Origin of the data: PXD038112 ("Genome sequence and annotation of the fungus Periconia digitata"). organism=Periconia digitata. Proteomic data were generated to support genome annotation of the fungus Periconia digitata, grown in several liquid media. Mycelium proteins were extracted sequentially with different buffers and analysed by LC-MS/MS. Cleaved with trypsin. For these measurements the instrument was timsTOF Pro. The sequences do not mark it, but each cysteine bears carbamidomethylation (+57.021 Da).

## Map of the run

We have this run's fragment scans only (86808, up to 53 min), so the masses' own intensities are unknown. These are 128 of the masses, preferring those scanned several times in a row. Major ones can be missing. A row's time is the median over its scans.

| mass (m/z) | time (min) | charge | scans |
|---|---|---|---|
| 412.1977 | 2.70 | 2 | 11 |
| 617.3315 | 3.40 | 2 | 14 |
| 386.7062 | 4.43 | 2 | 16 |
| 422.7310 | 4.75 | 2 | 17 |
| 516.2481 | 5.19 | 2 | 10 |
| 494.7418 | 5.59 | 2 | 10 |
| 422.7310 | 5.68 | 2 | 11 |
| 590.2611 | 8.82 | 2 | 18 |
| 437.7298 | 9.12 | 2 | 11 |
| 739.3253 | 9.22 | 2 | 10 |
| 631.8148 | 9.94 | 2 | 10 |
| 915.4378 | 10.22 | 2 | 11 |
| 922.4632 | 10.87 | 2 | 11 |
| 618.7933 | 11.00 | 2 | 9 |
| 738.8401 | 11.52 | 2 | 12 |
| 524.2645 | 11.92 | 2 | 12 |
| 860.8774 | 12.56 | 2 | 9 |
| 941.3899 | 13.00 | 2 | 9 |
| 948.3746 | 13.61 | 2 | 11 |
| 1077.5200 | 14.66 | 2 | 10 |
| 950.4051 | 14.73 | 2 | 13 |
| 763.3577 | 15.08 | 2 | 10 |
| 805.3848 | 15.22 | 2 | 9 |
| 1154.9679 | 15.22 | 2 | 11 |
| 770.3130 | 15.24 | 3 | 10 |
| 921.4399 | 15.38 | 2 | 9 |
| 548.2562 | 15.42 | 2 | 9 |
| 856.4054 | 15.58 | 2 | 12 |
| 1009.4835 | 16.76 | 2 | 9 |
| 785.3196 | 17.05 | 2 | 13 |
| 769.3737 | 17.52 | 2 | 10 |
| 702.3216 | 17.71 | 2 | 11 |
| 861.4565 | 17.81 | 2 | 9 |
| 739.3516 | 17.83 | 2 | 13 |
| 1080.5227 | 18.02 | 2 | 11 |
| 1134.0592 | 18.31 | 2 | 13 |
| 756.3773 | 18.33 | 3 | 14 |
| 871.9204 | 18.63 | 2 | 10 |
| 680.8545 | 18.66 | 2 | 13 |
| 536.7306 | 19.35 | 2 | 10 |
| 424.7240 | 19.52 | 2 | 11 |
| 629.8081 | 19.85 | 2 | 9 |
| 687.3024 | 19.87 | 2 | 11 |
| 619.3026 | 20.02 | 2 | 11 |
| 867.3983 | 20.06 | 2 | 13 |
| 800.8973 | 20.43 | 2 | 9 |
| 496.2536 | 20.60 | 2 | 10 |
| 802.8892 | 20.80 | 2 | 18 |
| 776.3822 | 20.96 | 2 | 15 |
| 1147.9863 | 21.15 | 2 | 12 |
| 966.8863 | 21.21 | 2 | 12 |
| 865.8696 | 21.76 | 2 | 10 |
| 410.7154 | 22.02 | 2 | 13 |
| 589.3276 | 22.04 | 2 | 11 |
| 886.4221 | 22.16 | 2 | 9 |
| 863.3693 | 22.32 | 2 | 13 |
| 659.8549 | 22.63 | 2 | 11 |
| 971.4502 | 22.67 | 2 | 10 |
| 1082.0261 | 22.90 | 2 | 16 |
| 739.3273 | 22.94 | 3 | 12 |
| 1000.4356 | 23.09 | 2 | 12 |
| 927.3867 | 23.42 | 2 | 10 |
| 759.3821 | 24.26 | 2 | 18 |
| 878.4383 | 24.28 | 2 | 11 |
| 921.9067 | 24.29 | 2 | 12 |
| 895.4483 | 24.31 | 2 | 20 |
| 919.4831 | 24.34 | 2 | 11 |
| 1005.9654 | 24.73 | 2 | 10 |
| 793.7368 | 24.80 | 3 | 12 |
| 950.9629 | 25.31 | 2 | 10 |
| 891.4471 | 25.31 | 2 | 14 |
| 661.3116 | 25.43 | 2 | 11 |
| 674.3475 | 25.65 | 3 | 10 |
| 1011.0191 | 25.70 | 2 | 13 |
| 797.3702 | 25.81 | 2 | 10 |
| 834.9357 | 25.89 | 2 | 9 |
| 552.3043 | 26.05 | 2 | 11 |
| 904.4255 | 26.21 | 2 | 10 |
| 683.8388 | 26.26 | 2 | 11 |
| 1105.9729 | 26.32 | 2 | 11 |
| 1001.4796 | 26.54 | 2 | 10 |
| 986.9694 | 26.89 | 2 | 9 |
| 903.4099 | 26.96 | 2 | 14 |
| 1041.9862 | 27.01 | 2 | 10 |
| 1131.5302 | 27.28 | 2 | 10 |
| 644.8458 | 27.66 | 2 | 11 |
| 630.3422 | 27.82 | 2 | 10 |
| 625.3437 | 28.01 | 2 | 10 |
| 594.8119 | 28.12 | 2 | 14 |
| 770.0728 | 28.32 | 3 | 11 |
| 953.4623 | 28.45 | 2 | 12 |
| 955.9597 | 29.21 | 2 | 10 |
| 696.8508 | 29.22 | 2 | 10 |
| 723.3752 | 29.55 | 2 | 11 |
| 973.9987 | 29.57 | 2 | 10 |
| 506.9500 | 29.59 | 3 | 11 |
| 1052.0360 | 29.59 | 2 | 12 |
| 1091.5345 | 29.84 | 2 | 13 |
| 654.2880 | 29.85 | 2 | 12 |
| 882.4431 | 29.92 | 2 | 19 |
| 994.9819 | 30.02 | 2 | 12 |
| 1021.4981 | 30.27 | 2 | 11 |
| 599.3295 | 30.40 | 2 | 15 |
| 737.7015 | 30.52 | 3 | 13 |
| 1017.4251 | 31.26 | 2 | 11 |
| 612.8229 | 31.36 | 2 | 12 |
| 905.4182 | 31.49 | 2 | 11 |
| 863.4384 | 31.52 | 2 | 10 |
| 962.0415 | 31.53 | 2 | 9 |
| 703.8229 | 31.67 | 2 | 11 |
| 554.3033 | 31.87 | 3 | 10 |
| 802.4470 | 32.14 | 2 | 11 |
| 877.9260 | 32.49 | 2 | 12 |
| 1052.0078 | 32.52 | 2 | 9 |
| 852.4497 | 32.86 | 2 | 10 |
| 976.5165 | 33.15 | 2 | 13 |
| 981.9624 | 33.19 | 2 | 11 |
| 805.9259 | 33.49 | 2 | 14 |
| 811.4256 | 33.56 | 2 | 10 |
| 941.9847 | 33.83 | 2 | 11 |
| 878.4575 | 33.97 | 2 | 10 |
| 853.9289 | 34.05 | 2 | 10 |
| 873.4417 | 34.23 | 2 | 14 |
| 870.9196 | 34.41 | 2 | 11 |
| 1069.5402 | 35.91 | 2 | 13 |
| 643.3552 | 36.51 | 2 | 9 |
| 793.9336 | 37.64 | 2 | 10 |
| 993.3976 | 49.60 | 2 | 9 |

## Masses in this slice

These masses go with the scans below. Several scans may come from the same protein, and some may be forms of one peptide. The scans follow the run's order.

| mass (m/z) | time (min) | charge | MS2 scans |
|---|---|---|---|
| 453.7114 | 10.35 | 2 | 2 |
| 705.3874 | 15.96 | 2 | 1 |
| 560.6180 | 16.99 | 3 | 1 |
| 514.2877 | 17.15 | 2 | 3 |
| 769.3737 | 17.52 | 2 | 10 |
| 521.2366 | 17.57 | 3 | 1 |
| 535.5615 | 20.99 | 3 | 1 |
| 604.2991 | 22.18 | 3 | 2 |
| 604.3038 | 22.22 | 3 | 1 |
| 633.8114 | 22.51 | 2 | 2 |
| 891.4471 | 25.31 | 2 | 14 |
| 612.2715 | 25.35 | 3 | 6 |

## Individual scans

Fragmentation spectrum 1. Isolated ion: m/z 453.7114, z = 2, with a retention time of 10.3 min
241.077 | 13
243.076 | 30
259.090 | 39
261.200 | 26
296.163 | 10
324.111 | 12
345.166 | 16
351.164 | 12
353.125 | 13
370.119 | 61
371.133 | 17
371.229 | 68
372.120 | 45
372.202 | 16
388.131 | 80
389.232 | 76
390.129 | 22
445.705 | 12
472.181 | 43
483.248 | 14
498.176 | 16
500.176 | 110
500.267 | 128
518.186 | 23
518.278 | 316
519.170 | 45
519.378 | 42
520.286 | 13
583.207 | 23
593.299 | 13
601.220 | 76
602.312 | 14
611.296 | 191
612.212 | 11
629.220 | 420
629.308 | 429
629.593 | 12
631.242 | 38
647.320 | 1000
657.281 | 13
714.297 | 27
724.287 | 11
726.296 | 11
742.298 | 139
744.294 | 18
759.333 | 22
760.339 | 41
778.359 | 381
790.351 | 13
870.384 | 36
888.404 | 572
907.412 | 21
Match: QMEEELK (prob. 98%)
From: AMP-activated protein kinase glycogen-binding domain-containing protein (PDIGIT_LOCUS15635, A0A9W4USU9)
Ions assigned:
389.232	y3+
518.278	y4+
647.320	y5+
778.359	y6+
518.186	b4+
371.229	y3-H2O+
500.267	y4-H2O+
629.308	y5-H2O+
243.076	b2-NH3+
371.133	b3-H2O+
372.120	b3-NH3+
500.176	b4-H2O+
629.220	b5-H2O+
742.298	b6-H2O+
259.090	int EE
370.119	int EEE-H2O
388.131	int EEE
390.129	int MEE
519.170	int MEEE

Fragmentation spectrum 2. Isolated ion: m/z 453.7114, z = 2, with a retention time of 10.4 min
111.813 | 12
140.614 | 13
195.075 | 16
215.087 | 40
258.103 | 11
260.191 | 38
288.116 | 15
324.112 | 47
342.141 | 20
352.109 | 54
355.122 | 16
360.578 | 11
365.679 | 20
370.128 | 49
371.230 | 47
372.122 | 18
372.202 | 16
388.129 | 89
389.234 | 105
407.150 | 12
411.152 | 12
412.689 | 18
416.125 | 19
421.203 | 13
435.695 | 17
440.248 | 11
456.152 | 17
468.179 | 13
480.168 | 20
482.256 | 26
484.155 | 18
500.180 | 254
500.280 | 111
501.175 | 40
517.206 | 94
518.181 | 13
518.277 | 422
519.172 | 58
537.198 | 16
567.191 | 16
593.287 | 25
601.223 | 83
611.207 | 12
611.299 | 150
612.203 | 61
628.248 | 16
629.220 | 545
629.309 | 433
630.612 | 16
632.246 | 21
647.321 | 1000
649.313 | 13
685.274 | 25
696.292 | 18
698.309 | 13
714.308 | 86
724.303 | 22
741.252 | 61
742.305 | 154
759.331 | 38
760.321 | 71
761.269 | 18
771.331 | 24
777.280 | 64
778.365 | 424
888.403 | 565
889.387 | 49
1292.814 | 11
Same precursor as scan 1 and at about the same time. Recurring here: scan 1's b4+, y3+, y4+, y5+ and y6+.
Match: QMEEELK (prob. 95%)
From: AMP-activated protein kinase glycogen-binding domain-containing protein (PDIGIT_LOCUS15635, A0A9W4USU9)
Ions assigned:
260.191	y2+
389.234	y3+
518.277	y4+
647.321	y5+
778.365	y6+
518.181	b4+
760.321	b6+
371.230	y3-H2O+
500.280	y4-H2O+
629.309	y5-H2O+
372.122	b3-NH3+
500.180	b4-H2O+
501.175	b4-NH3+
629.220	b5-H2O+
742.305	b6-H2O+
519.172	int MEEE

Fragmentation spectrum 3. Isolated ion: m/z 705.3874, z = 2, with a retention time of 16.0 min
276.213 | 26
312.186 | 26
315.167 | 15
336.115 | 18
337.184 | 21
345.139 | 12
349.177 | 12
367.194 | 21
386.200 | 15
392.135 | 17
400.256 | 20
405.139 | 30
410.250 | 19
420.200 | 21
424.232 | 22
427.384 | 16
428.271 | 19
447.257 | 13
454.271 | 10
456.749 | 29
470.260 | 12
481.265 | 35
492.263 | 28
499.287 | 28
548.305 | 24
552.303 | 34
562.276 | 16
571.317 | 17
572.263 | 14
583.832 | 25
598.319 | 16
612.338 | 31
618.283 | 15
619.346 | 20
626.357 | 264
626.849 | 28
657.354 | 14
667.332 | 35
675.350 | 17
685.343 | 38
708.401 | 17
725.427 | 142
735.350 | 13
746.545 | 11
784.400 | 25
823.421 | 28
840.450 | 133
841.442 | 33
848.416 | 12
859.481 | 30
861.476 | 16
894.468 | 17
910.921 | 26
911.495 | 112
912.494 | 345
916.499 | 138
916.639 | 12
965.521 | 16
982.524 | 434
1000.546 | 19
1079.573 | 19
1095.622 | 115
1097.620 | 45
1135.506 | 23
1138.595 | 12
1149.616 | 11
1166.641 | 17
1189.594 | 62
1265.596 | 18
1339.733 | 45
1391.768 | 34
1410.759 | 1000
Match: ATAALAADVPKEPR (prob. 99%)
From: AMP-activated protein kinase glycogen-binding domain-containing protein (PDIGIT_LOCUS15635, A0A9W4USU9)
Ions assigned:
626.357	y5+
725.427	y6+
840.450	y7+
911.495	y8+
982.524	y9+
1095.622	y10+
548.305	y10++
1166.641	y11+
583.832	y11++
619.346	y12++
315.167	b4+
499.287	b6+
685.343	b8+
784.400	b9+
1138.595	b12+
708.401	y6-NH3+
823.421	y7-NH3+
894.468	y8-NH3+
965.521	y9-NH3+
1149.616	y11-NH3+
481.265	b6-H2O+
552.303	b7-H2O+
667.332	b8-H2O+
657.354	a8+
Probable second peptide in the scan: GYDSAGLAIDGDKK [z=2] - b3+ 336.115, y4+ 447.257, y5+ 562.276, y8+ 859.481, y9+ 916.499, y12+ 1189.594

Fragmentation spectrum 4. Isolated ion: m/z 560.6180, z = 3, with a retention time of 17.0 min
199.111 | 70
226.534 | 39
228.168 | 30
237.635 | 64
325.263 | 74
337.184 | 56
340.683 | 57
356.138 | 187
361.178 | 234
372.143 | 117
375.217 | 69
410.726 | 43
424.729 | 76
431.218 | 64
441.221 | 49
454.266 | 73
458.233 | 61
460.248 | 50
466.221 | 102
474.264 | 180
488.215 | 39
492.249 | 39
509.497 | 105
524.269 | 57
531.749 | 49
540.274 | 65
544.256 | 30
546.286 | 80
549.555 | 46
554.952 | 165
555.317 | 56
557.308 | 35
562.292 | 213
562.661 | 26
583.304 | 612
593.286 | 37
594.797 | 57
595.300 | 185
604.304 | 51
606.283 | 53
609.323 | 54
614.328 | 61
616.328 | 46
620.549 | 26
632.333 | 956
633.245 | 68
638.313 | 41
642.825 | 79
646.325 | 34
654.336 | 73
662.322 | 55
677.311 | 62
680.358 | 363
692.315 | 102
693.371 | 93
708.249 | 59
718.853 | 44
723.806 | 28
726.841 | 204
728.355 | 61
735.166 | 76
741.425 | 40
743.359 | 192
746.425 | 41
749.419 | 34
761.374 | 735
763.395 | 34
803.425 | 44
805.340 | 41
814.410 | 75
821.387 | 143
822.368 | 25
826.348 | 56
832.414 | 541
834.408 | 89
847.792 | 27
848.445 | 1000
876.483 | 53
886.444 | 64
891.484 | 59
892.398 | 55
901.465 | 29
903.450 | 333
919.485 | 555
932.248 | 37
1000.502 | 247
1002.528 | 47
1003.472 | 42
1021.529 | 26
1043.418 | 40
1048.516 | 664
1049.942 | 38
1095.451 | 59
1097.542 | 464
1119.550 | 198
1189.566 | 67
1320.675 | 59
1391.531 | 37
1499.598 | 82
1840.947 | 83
Match: KVPEEPPAAEASLADR (prob. 99%)
From: AMP-activated protein kinase glycogen-binding domain-containing protein (PDIGIT_LOCUS15635, A0A9W4USU9)
Ions assigned:
361.178	y3+
474.264	y4+
237.635	y4++
632.333	y6+
761.374	y7+
832.414	y8+
903.450	y9+
1000.502	y10+
1097.542	y11+
726.841	y14++
228.168	b2+
454.266	b4+
583.304	b5+
680.358	b6+
340.683	b6++
848.445	b8+
424.729	b8++
919.485	b9+
460.248	b9++
1048.516	b10+
1119.550	b11+
614.328	y6-H2O+
743.359	y7-H2O+
814.410	y8-H2O+
492.249	y10-NH3++
540.274	y11-H2O++
901.465	b9-H2O+
1189.566	b12-NH3+
594.797	b12-H2O++
891.484	a9+
554.952	precursor-NH3+++
337.184	int PPAA

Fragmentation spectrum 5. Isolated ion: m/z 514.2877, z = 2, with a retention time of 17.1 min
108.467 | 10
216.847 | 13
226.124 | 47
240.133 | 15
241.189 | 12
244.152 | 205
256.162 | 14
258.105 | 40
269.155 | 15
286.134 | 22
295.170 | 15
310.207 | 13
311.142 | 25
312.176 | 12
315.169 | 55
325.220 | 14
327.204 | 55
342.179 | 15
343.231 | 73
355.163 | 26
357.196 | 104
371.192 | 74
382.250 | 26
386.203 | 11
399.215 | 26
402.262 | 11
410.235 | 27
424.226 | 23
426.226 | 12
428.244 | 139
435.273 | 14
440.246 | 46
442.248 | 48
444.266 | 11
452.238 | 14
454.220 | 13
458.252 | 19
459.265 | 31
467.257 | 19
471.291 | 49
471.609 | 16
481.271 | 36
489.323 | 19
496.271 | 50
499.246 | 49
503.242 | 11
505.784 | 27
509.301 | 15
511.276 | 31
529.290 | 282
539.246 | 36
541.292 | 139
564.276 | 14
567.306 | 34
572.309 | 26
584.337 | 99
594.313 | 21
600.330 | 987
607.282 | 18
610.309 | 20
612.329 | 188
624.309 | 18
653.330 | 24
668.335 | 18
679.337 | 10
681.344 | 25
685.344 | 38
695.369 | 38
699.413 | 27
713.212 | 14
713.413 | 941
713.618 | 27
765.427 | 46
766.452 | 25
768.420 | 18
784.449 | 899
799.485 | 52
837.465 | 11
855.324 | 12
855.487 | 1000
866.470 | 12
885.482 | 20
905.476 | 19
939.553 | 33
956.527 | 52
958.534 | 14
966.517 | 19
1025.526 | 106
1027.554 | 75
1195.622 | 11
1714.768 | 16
Against scan 3, this peptide measures about 382.20 Da lighter. The peaks in common include scan 3's b8+. Shifted by that mass: that scan's y6+ to 343.231 (y3+ here), y7+ to 458.252 (y4+ here), y8+ to 529.290 (y5+ here), y9+ to 600.330 (y6+ here), y10+ to 713.413 (y7+ here).
Match: ATAALAADVPK (prob. 99%)
From: AMP-activated protein kinase glycogen-binding domain-containing protein (PDIGIT_LOCUS15635, A0A9W4USU9)
Ions assigned:
343.231	y3+
458.252	y4+
529.290	y5+
600.330	y6+
713.413	y7+
784.449	y8+
855.487	y9+
956.527	y10+
428.244	b5+
685.344	b8+
325.220	y3-H2O+
440.246	y4-H2O+
511.276	y5-H2O+
837.465	y9-H2O+
410.235	b5-H2O+
481.271	b6-H2O+
256.162	int AAL
258.105	int AAD
371.192	int LAAD

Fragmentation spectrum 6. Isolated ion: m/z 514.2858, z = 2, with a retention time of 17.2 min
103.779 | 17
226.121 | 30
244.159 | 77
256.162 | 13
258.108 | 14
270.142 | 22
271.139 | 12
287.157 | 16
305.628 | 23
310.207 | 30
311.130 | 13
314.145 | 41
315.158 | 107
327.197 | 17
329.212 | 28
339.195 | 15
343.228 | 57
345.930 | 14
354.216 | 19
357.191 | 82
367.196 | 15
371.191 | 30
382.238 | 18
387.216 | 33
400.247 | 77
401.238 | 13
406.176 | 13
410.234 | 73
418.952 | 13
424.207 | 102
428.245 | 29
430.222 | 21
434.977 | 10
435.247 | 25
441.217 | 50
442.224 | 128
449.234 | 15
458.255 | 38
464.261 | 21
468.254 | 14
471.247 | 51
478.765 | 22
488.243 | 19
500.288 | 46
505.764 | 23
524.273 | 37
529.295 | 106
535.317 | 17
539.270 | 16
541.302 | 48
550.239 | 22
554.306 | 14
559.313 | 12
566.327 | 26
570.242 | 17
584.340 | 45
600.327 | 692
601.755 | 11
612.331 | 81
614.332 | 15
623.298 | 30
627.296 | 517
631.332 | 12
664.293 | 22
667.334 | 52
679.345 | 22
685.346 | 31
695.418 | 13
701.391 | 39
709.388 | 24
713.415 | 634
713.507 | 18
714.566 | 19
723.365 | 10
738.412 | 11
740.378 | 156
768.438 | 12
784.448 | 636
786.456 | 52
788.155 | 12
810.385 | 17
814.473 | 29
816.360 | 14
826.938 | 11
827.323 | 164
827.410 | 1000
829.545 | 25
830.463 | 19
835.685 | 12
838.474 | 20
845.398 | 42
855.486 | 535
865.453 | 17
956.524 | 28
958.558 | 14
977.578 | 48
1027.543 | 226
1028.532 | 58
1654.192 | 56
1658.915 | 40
Same precursor as scan 5 and at about the same time. The peaks in common include scan 5's y3+, y4+, y5+, y6+, y7+, y8+, y9+ and y10+.
Match: ATAALAADVPK (prob. 99%)
From: AMP-activated protein kinase glycogen-binding domain-containing protein (PDIGIT_LOCUS15635, A0A9W4USU9)
Ions assigned:
244.159	y2+
343.228	y3+
458.255	y4+
529.295	y5+
600.327	y6+
713.415	y7+
784.448	y8+
855.486	y9+
956.524	y10+
478.765	y10++
315.158	b4+
428.245	b5+
685.346	b8+
695.418	y7-H2O+
838.474	y9-NH3+
226.121	b3-H2O+
410.234	b5-H2O+
667.334	b8-H2O+
505.764	precursor-NH3++
256.162	int AAL
327.197	int AALA
371.191	int LAAD

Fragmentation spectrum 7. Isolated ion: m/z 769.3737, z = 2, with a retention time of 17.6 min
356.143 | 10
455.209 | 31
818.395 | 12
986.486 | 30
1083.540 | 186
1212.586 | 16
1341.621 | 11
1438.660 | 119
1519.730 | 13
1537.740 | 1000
Match: VPEEPPAAEASVADR (prob. 90%)
From: AMP-activated protein kinase glycogen-binding domain-containing protein (PDIGIT_LOCUS15635, A0A9W4USU9)
Ions assigned:
818.395	y8+
986.486	y10+
1083.540	y11+
1212.586	y12+
1341.621	y13+
1438.660	y14+
455.209	b4+
1537.740	precursor+
356.143	int PEE

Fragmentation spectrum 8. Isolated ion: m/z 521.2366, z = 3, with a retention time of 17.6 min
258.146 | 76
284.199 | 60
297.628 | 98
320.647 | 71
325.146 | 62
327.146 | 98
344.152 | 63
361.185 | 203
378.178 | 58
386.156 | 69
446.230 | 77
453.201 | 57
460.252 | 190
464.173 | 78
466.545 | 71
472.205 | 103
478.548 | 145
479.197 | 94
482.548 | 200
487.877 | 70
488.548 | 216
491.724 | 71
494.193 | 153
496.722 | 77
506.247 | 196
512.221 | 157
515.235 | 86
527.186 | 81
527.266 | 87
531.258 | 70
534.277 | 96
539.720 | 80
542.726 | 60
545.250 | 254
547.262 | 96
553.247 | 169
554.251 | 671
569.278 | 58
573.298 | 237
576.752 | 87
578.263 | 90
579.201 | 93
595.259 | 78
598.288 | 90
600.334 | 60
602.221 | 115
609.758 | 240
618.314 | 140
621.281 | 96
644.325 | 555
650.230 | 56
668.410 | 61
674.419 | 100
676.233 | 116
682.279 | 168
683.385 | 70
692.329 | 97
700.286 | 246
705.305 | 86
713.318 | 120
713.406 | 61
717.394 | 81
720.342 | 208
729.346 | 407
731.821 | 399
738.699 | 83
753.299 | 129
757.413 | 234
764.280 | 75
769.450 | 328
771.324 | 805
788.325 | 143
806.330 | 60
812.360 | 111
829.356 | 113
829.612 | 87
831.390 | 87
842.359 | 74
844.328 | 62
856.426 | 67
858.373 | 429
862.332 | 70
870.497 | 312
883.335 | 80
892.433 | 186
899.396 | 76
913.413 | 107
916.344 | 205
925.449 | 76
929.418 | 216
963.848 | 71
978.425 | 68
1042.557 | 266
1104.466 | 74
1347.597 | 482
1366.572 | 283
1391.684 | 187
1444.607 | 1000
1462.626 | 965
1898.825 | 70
Match: VPEEPPAAEASVADR + an aluminium ion in place of three protons (+23.958 Da) (site open) (prob. 90%)
From: AMP-activated protein kinase glycogen-binding domain-containing protein (PDIGIT_LOCUS15635, A0A9W4USU9)
Ions assigned:
361.185	y3+
460.252	y4+
618.314	y6+
771.324	y7+
842.359	y8+
913.413	y9+
554.251	y11++
1462.626	y14+
731.821	y14++
720.342	b7+
344.152	y3-NH3+
753.299	y7-H2O+
496.722	y10-H2O++
545.250	y11-H2O++
609.758	y12-H2O++
1347.597	y13-H2O+
1444.607	y14-H2O+
515.235	precursor-H2O+++
258.146	int ASV
453.201	int PEEP
464.173	int PAAE(+23.96)A

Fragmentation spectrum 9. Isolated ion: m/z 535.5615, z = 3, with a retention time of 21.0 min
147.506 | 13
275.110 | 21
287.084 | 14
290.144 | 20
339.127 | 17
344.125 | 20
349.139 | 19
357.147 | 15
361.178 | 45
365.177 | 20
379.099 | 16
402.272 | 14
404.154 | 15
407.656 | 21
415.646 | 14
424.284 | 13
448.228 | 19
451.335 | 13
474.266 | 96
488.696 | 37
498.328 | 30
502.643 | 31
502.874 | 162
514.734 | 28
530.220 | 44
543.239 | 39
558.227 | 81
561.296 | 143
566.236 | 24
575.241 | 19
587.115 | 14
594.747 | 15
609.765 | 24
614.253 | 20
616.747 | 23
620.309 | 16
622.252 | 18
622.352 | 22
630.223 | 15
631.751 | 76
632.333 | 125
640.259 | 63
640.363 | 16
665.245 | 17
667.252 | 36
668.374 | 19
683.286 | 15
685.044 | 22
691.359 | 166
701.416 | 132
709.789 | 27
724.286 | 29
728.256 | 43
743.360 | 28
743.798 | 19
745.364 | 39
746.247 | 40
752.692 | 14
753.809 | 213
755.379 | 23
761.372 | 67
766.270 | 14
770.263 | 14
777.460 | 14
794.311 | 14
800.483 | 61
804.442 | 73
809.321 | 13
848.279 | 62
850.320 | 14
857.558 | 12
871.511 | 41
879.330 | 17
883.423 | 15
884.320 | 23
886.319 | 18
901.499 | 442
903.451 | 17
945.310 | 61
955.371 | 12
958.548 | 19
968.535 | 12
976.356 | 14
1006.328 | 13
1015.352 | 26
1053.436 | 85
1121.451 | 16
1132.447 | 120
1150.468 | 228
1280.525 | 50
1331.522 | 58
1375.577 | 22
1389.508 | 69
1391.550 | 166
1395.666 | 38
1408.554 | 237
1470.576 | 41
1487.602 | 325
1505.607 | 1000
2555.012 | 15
Compared with scan 4, this peptide measures about 75.17 Da lighter. Recurring here: that scan's y3+, y4+ and y6+.
Match: VPEEPPAAEASLADR with an iron(III) ion in place of three protons (+52.911 Da) (unlocalised) (prob. 90%)
From: AMP-activated protein kinase glycogen-binding domain-containing protein (PDIGIT_LOCUS15635, A0A9W4USU9)
Ions assigned:
290.144	y2+
361.178	y3+
474.266	y4+
561.296	y5+
632.333	y6+
407.656	y7++
1053.436	y10+
1150.468	y11+
640.259	y12++
1408.554	y13+
1505.607	y14+
1132.447	y11-H2O+
631.751	y12-NH3++
1391.550	y13-NH3+
1487.602	y14-H2O+

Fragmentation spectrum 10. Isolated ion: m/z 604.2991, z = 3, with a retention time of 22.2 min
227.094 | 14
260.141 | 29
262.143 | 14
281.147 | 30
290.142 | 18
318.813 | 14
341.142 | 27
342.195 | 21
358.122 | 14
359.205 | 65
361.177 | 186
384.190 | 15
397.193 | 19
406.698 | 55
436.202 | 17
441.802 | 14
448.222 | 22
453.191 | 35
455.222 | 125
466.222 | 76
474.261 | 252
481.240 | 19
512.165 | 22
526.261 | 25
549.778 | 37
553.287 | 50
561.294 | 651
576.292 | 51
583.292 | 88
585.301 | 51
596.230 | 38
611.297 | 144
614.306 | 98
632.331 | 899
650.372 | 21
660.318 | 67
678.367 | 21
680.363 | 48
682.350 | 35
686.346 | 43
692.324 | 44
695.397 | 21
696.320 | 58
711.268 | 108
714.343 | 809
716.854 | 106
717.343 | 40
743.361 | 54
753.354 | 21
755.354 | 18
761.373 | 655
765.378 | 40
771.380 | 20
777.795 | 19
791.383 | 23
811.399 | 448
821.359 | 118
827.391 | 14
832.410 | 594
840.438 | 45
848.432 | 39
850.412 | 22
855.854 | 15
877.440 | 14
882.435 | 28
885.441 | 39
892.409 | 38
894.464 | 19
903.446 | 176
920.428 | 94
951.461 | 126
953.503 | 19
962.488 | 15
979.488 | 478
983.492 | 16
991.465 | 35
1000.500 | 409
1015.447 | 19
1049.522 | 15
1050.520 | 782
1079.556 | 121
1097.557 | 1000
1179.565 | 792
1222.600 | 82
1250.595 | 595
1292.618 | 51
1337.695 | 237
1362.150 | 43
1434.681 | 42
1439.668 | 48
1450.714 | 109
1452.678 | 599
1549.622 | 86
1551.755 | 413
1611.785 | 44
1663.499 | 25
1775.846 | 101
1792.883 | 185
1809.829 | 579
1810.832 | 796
Relative to scan 4, this peptide measures about 131.04 Da heavier. Shared peaks include scan 4's y3+, y4+, y6+, y7+, y8+, y9+, y10+ and y11+. Shifted by that mass: that scan's b2+ to 359.205 (b3+ here), b4+ to 585.301 (b5+ here), b5+ to 714.343 (b6+ here), b6+ to 811.399 (b7+ here), b8+ to 979.488 (b9+ here).
Match: MKVPEEPPAAEASLADR (prob. 99%)
From: AMP-activated protein kinase glycogen-binding domain-containing protein (PDIGIT_LOCUS15635, A0A9W4USU9)
Ions assigned:
290.142	y2+
361.177	y3+
474.261	y4+
561.294	y5+
281.147	y5++
632.331	y6+
761.373	y7+
832.410	y8+
903.446	y9+
1000.500	y10+
1097.557	y11+
1452.678	y14+
1551.755	y15+
840.438	y16++
260.141	b2+
359.205	b3+
585.301	b5+
714.343	b6+
811.399	b7+
979.488	b9+
1050.520	b10+
1179.565	b11+
1250.595	b12+
1450.714	b14+
743.361	y7-H2O+
885.441	y9-H2O+
1434.681	y14-H2O+
397.193	b7-H2O++
481.240	b9-H2O++
660.318	b13-H2O++
716.854	b14-H2O++
717.343	b14-NH3++
686.346	a6+
1222.600	a12+
453.191	int PEEP

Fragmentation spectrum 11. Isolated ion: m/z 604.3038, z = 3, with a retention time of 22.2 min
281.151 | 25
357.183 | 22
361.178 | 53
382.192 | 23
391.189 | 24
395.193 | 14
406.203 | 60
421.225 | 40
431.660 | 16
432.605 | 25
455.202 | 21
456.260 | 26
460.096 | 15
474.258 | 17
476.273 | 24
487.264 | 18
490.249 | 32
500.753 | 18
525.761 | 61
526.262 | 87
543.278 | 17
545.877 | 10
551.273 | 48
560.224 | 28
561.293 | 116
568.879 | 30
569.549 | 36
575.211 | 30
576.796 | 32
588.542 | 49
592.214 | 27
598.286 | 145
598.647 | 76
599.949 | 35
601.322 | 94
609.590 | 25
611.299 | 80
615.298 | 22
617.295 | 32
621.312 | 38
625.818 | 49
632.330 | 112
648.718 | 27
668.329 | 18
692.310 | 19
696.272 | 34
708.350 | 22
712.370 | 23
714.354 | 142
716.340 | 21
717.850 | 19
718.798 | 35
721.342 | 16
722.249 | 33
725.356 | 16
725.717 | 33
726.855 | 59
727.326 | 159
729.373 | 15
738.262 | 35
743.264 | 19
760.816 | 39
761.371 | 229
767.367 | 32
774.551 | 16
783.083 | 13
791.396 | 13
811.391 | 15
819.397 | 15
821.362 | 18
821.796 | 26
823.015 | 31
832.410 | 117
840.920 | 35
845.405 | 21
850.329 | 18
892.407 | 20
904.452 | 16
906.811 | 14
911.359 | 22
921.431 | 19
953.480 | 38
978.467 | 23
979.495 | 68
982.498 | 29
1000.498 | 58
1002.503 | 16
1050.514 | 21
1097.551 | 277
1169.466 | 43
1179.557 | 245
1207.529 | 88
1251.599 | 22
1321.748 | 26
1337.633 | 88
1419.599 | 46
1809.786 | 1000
Same precursor as scan 10 and at about the same time. Recurring here: scan 10's y4+, y5+, y5++, y6+, y7+, y8+, y10+ and y11+.
Match: MKVPEEPPAAEASLADR (prob. 99%)
From: AMP-activated protein kinase glycogen-binding domain-containing protein (PDIGIT_LOCUS15635, A0A9W4USU9)
Ions assigned:
361.178	y3+
474.258	y4+
561.293	y5+
281.151	y5++
632.330	y6+
761.371	y7+
832.410	y8+
1000.498	y10+
500.753	y10++
1097.551	y11+
726.855	y14++
456.260	b4+
714.354	b6+
811.391	b7+
406.203	b7++
979.495	b9+
490.249	b9++
1050.514	b10+
525.761	b10++
1179.557	b11+
625.818	b12++
1337.633	b13+
543.278	y5-H2O+
615.298	y6-NH3+
982.498	y10-H2O+
717.850	y14-H2O++
767.367	y15-H2O++
617.295	b12-NH3++
598.286	precursor-H2O+++

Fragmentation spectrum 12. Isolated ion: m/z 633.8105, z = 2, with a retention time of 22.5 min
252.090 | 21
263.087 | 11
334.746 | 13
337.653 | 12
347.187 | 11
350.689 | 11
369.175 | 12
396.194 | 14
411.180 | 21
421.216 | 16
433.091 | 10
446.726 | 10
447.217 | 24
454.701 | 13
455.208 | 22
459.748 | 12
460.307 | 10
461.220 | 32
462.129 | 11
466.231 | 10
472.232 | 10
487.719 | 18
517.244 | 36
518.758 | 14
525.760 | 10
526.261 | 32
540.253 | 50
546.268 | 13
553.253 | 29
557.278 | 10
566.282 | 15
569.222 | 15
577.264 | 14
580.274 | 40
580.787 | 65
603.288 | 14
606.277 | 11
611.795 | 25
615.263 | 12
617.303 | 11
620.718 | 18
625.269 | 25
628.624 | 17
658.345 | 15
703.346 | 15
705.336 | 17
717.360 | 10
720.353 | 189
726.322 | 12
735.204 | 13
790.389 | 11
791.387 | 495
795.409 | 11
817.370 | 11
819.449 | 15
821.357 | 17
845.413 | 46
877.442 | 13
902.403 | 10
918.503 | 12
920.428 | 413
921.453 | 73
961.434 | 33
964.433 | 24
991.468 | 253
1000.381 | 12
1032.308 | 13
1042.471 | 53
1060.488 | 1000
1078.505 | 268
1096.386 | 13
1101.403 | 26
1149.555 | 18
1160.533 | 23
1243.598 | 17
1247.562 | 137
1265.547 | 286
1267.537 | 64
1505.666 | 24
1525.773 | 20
Match: VPEEPPAAEASVA (prob. 95%)
From: AMP-activated protein kinase glycogen-binding domain-containing protein (PDIGIT_LOCUS15635, A0A9W4USU9)
Ions assigned:
347.187	y4+
455.208	b4+
720.353	b7+
791.387	b8+
920.428	b9+
991.468	b10+
1078.505	b11+
1149.555	y12-H2O+
902.403	b9-H2O+
1060.488	b11-H2O+
369.175	int PAAE

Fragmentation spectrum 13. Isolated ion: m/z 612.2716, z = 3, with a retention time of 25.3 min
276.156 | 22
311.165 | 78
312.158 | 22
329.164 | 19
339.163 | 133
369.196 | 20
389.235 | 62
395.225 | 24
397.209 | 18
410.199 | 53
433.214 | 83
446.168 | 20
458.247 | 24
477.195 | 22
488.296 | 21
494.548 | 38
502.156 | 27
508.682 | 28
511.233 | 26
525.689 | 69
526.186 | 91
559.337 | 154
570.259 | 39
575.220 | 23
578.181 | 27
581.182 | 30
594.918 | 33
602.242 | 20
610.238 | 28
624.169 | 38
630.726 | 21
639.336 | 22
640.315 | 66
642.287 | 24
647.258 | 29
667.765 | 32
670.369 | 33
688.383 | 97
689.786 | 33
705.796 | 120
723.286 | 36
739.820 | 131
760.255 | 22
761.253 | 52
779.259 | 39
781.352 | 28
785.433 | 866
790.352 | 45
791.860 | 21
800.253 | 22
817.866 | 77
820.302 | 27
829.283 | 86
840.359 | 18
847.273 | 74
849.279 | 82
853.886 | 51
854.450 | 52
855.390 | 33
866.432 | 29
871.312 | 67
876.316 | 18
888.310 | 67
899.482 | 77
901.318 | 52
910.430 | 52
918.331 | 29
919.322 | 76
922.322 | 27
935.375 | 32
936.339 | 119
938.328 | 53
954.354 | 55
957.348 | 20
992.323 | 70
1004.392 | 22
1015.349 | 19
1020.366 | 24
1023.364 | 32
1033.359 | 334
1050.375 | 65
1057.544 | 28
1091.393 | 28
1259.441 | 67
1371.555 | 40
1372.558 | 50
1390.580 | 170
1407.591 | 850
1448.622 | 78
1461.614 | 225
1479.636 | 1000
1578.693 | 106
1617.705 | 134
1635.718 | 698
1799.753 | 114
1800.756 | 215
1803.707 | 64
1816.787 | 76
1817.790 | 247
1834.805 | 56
Match: EAGVAPEASANPEAVIEK, carrying an iron(III) ion in place of three protons (+52.911 Da) at an undetermined site (prob. 90%)
From: AMP-activated protein kinase glycogen-binding domain-containing protein (PDIGIT_LOCUS15635, A0A9W4USU9)
Ions assigned:
276.156	y2+
389.235	y3+
559.337	y5+
688.383	y6+
785.433	y7+
899.482	y8+
1057.544	y10+
1407.591	y13+
739.820	y14++
817.866	y16++
936.339	b10+
1050.375	b11+
670.369	y6-H2O+
647.258	y12-NH3++
1390.580	y13-NH3+
1461.614	y14-NH3+
1617.705	y16-NH3+
339.163	b4-H2O+
410.199	b5-H2O+
760.255	b8-H2O+
847.273	b9-H2O+
918.331	b10-H2O+
1033.359	b11-NH3+
1259.441	b13-NH3+
1834.805	precursor+
397.209	int PEAV
639.336	int PEAVIE

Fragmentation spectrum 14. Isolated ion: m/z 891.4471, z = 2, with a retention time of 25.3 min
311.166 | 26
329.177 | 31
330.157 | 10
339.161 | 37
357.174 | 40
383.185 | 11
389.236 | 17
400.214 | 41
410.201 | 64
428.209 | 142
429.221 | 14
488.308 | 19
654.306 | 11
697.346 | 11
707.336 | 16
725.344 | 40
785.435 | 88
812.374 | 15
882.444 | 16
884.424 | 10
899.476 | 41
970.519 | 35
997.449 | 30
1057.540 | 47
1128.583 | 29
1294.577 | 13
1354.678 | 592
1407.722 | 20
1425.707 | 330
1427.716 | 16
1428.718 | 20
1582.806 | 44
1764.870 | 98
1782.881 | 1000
Compared with scan 13, this peptide measures about 52.91 Da lighter. Shared peaks include scan 13's y3+, y7+, y8+ and y10+. Shifted by that mass: that scan's b11+ to 997.449, y13+ to 1354.678.
Match: EAGVAPEASANPEAVIEK (prob. 99%)
From: AMP-activated protein kinase glycogen-binding domain-containing protein (PDIGIT_LOCUS15635, A0A9W4USU9)
Ions assigned:
389.236	y3+
488.308	y4+
785.435	y7+
899.476	y8+
970.519	y9+
1057.540	y10+
1128.583	y11+
1354.678	y13+
1425.707	y14+
357.174	b4+
428.209	b5+
654.306	b7+
725.344	b8+
812.374	b9+
997.449	b11+
1294.577	b14+
1407.722	y14-H2O+
339.161	b4-H2O+
410.201	b5-H2O+
707.336	b8-H2O+
329.177	a4+
400.214	a5+
697.346	a8+
882.444	precursor-H2O++

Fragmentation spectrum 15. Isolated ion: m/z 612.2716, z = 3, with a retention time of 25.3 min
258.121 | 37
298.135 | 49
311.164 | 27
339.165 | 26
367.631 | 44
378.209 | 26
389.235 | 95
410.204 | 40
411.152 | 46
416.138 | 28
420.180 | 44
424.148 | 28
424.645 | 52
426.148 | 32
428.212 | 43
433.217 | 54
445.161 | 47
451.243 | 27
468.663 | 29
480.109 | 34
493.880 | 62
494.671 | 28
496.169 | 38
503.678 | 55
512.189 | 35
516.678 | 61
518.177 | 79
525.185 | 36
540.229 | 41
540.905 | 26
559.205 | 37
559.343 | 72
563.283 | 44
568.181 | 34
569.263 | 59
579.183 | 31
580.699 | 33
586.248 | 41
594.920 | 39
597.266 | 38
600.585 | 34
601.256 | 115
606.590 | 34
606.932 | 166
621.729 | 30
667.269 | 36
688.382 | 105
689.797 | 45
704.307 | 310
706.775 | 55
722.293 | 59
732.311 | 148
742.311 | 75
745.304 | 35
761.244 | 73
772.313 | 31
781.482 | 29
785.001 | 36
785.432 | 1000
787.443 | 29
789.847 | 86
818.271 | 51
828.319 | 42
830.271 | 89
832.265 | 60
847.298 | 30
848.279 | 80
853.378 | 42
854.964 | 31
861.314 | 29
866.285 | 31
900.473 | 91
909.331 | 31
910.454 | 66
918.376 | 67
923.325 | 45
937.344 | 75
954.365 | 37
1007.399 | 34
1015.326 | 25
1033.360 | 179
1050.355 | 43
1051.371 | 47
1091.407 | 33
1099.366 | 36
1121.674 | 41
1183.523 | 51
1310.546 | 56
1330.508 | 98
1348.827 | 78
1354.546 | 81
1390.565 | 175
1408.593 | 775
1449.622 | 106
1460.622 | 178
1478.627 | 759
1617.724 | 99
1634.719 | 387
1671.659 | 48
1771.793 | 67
Same precursor as scan 13 and at about the same time. The peaks in common include scan 13's b11+, y3+, y5+, y6+ and y7+.
Match: EAGVAPEASANPEAVIEK with an iron(III) ion in place of three protons (+52.911 Da); the site is not settled (prob. 90%)
From: AMP-activated protein kinase glycogen-binding domain-containing protein (PDIGIT_LOCUS15635, A0A9W4USU9)
Ions assigned:
389.235	y3+
559.343	y5+
688.382	y6+
785.432	y7+
1310.546	y12+
704.307	y13++
1478.627	y14+
1634.719	y16+
853.378	y17++
428.212	b5+
1050.355	b11+
1390.565	y13-NH3+
1460.622	y14-H2O+
1617.724	y16-NH3+
339.165	b4-H2O+
410.204	b5-H2O+
1033.360	b11-NH3+
1671.659	b17-NH3+
606.590	precursor-NH3+++

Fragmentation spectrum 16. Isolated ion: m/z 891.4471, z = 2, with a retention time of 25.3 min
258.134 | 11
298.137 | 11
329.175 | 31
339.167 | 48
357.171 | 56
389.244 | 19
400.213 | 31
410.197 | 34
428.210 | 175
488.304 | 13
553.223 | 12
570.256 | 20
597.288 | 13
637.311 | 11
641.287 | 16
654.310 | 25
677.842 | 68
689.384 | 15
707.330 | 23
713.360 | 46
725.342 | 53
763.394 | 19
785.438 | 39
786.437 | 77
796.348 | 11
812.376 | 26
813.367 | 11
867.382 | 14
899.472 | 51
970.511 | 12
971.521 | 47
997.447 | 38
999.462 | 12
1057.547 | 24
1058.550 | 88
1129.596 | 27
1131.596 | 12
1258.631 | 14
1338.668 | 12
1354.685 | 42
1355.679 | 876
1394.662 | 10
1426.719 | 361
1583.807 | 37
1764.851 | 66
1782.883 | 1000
The same precursor as scan 14 and at about the same time. Shared peaks include that scan's b11+, y3+, y4+, y7+, y8+, y9+, y10+ and y13+.
Match: EAGVAPEASANPEAVIEK (prob. 99%)
From: AMP-activated protein kinase glycogen-binding domain-containing protein (PDIGIT_LOCUS15635, A0A9W4USU9)
Ions assigned:
389.244	y3+
488.304	y4+
785.438	y7+
899.472	y8+
970.511	y9+
1057.547	y10+
1354.685	y13+
677.842	y13++
713.360	y14++
357.171	b4+
428.210	b5+
654.310	b7+
725.342	b8+
812.376	b9+
997.447	b11+
339.167	b4-H2O+
410.197	b5-H2O+
707.330	b8-H2O+
298.137	int APE

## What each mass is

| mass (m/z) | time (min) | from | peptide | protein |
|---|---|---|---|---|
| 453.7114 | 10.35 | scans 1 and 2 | QMEEELK | AMP-activated protein kinase glycogen-binding domain-containing protein (A0A9W4USU9) |
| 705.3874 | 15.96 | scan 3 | ATAALAADVPKEPR | AMP-activated protein kinase glycogen-binding domain-containing protein (A0A9W4USU9) |
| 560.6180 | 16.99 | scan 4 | KVPEEPPAAEASLADR | AMP-activated protein kinase glycogen-binding domain-containing protein (A0A9W4USU9) |
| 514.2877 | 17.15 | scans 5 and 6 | ATAALAADVPK | AMP-activated protein kinase glycogen-binding domain-containing protein (A0A9W4USU9) |
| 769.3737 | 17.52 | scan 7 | VPEEPPAAEASVADR | AMP-activated protein kinase glycogen-binding domain-containing protein (A0A9W4USU9) |
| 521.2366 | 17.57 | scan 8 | VPEEPPAAEASVADR plus an aluminium ion in place of three protons (+23.958 Da), site not determined | AMP-activated protein kinase glycogen-binding domain-containing protein (A0A9W4USU9) |
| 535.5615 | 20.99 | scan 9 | VPEEPPAAEASLADR plus an iron(III) ion in place of three protons (+52.911 Da), site not determined | AMP-activated protein kinase glycogen-binding domain-containing protein (A0A9W4USU9) |
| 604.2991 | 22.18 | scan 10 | MKVPEEPPAAEASLADR | AMP-activated protein kinase glycogen-binding domain-containing protein (A0A9W4USU9) |
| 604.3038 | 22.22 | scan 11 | MKVPEEPPAAEASLADR | AMP-activated protein kinase glycogen-binding domain-containing protein (A0A9W4USU9) |
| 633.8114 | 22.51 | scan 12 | VPEEPPAAEASVA | AMP-activated protein kinase glycogen-binding domain-containing protein (A0A9W4USU9) |
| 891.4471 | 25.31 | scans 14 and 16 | EAGVAPEASANPEAVIEK | AMP-activated protein kinase glycogen-binding domain-containing protein (A0A9W4USU9) |
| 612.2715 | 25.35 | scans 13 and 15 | EAGVAPEASANPEAVIEK and an iron(III) ion in place of three protons (+52.911 Da), position not fixed by the fragments | AMP-activated protein kinase glycogen-binding domain-containing protein (A0A9W4USU9) |

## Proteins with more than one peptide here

- Scans 1, 2, 3, 4, 5, 6, 7, 8, 9, 10, 11, 12, 13, 14, 15 and 16: 9 peptides of AMP-activated protein kinase glycogen-binding domain-containing protein (PDIGIT_LOCUS15635, A0A9W4USU9). These scans cover residues 485-513, 525-542 and 544-567 of its 845 residues.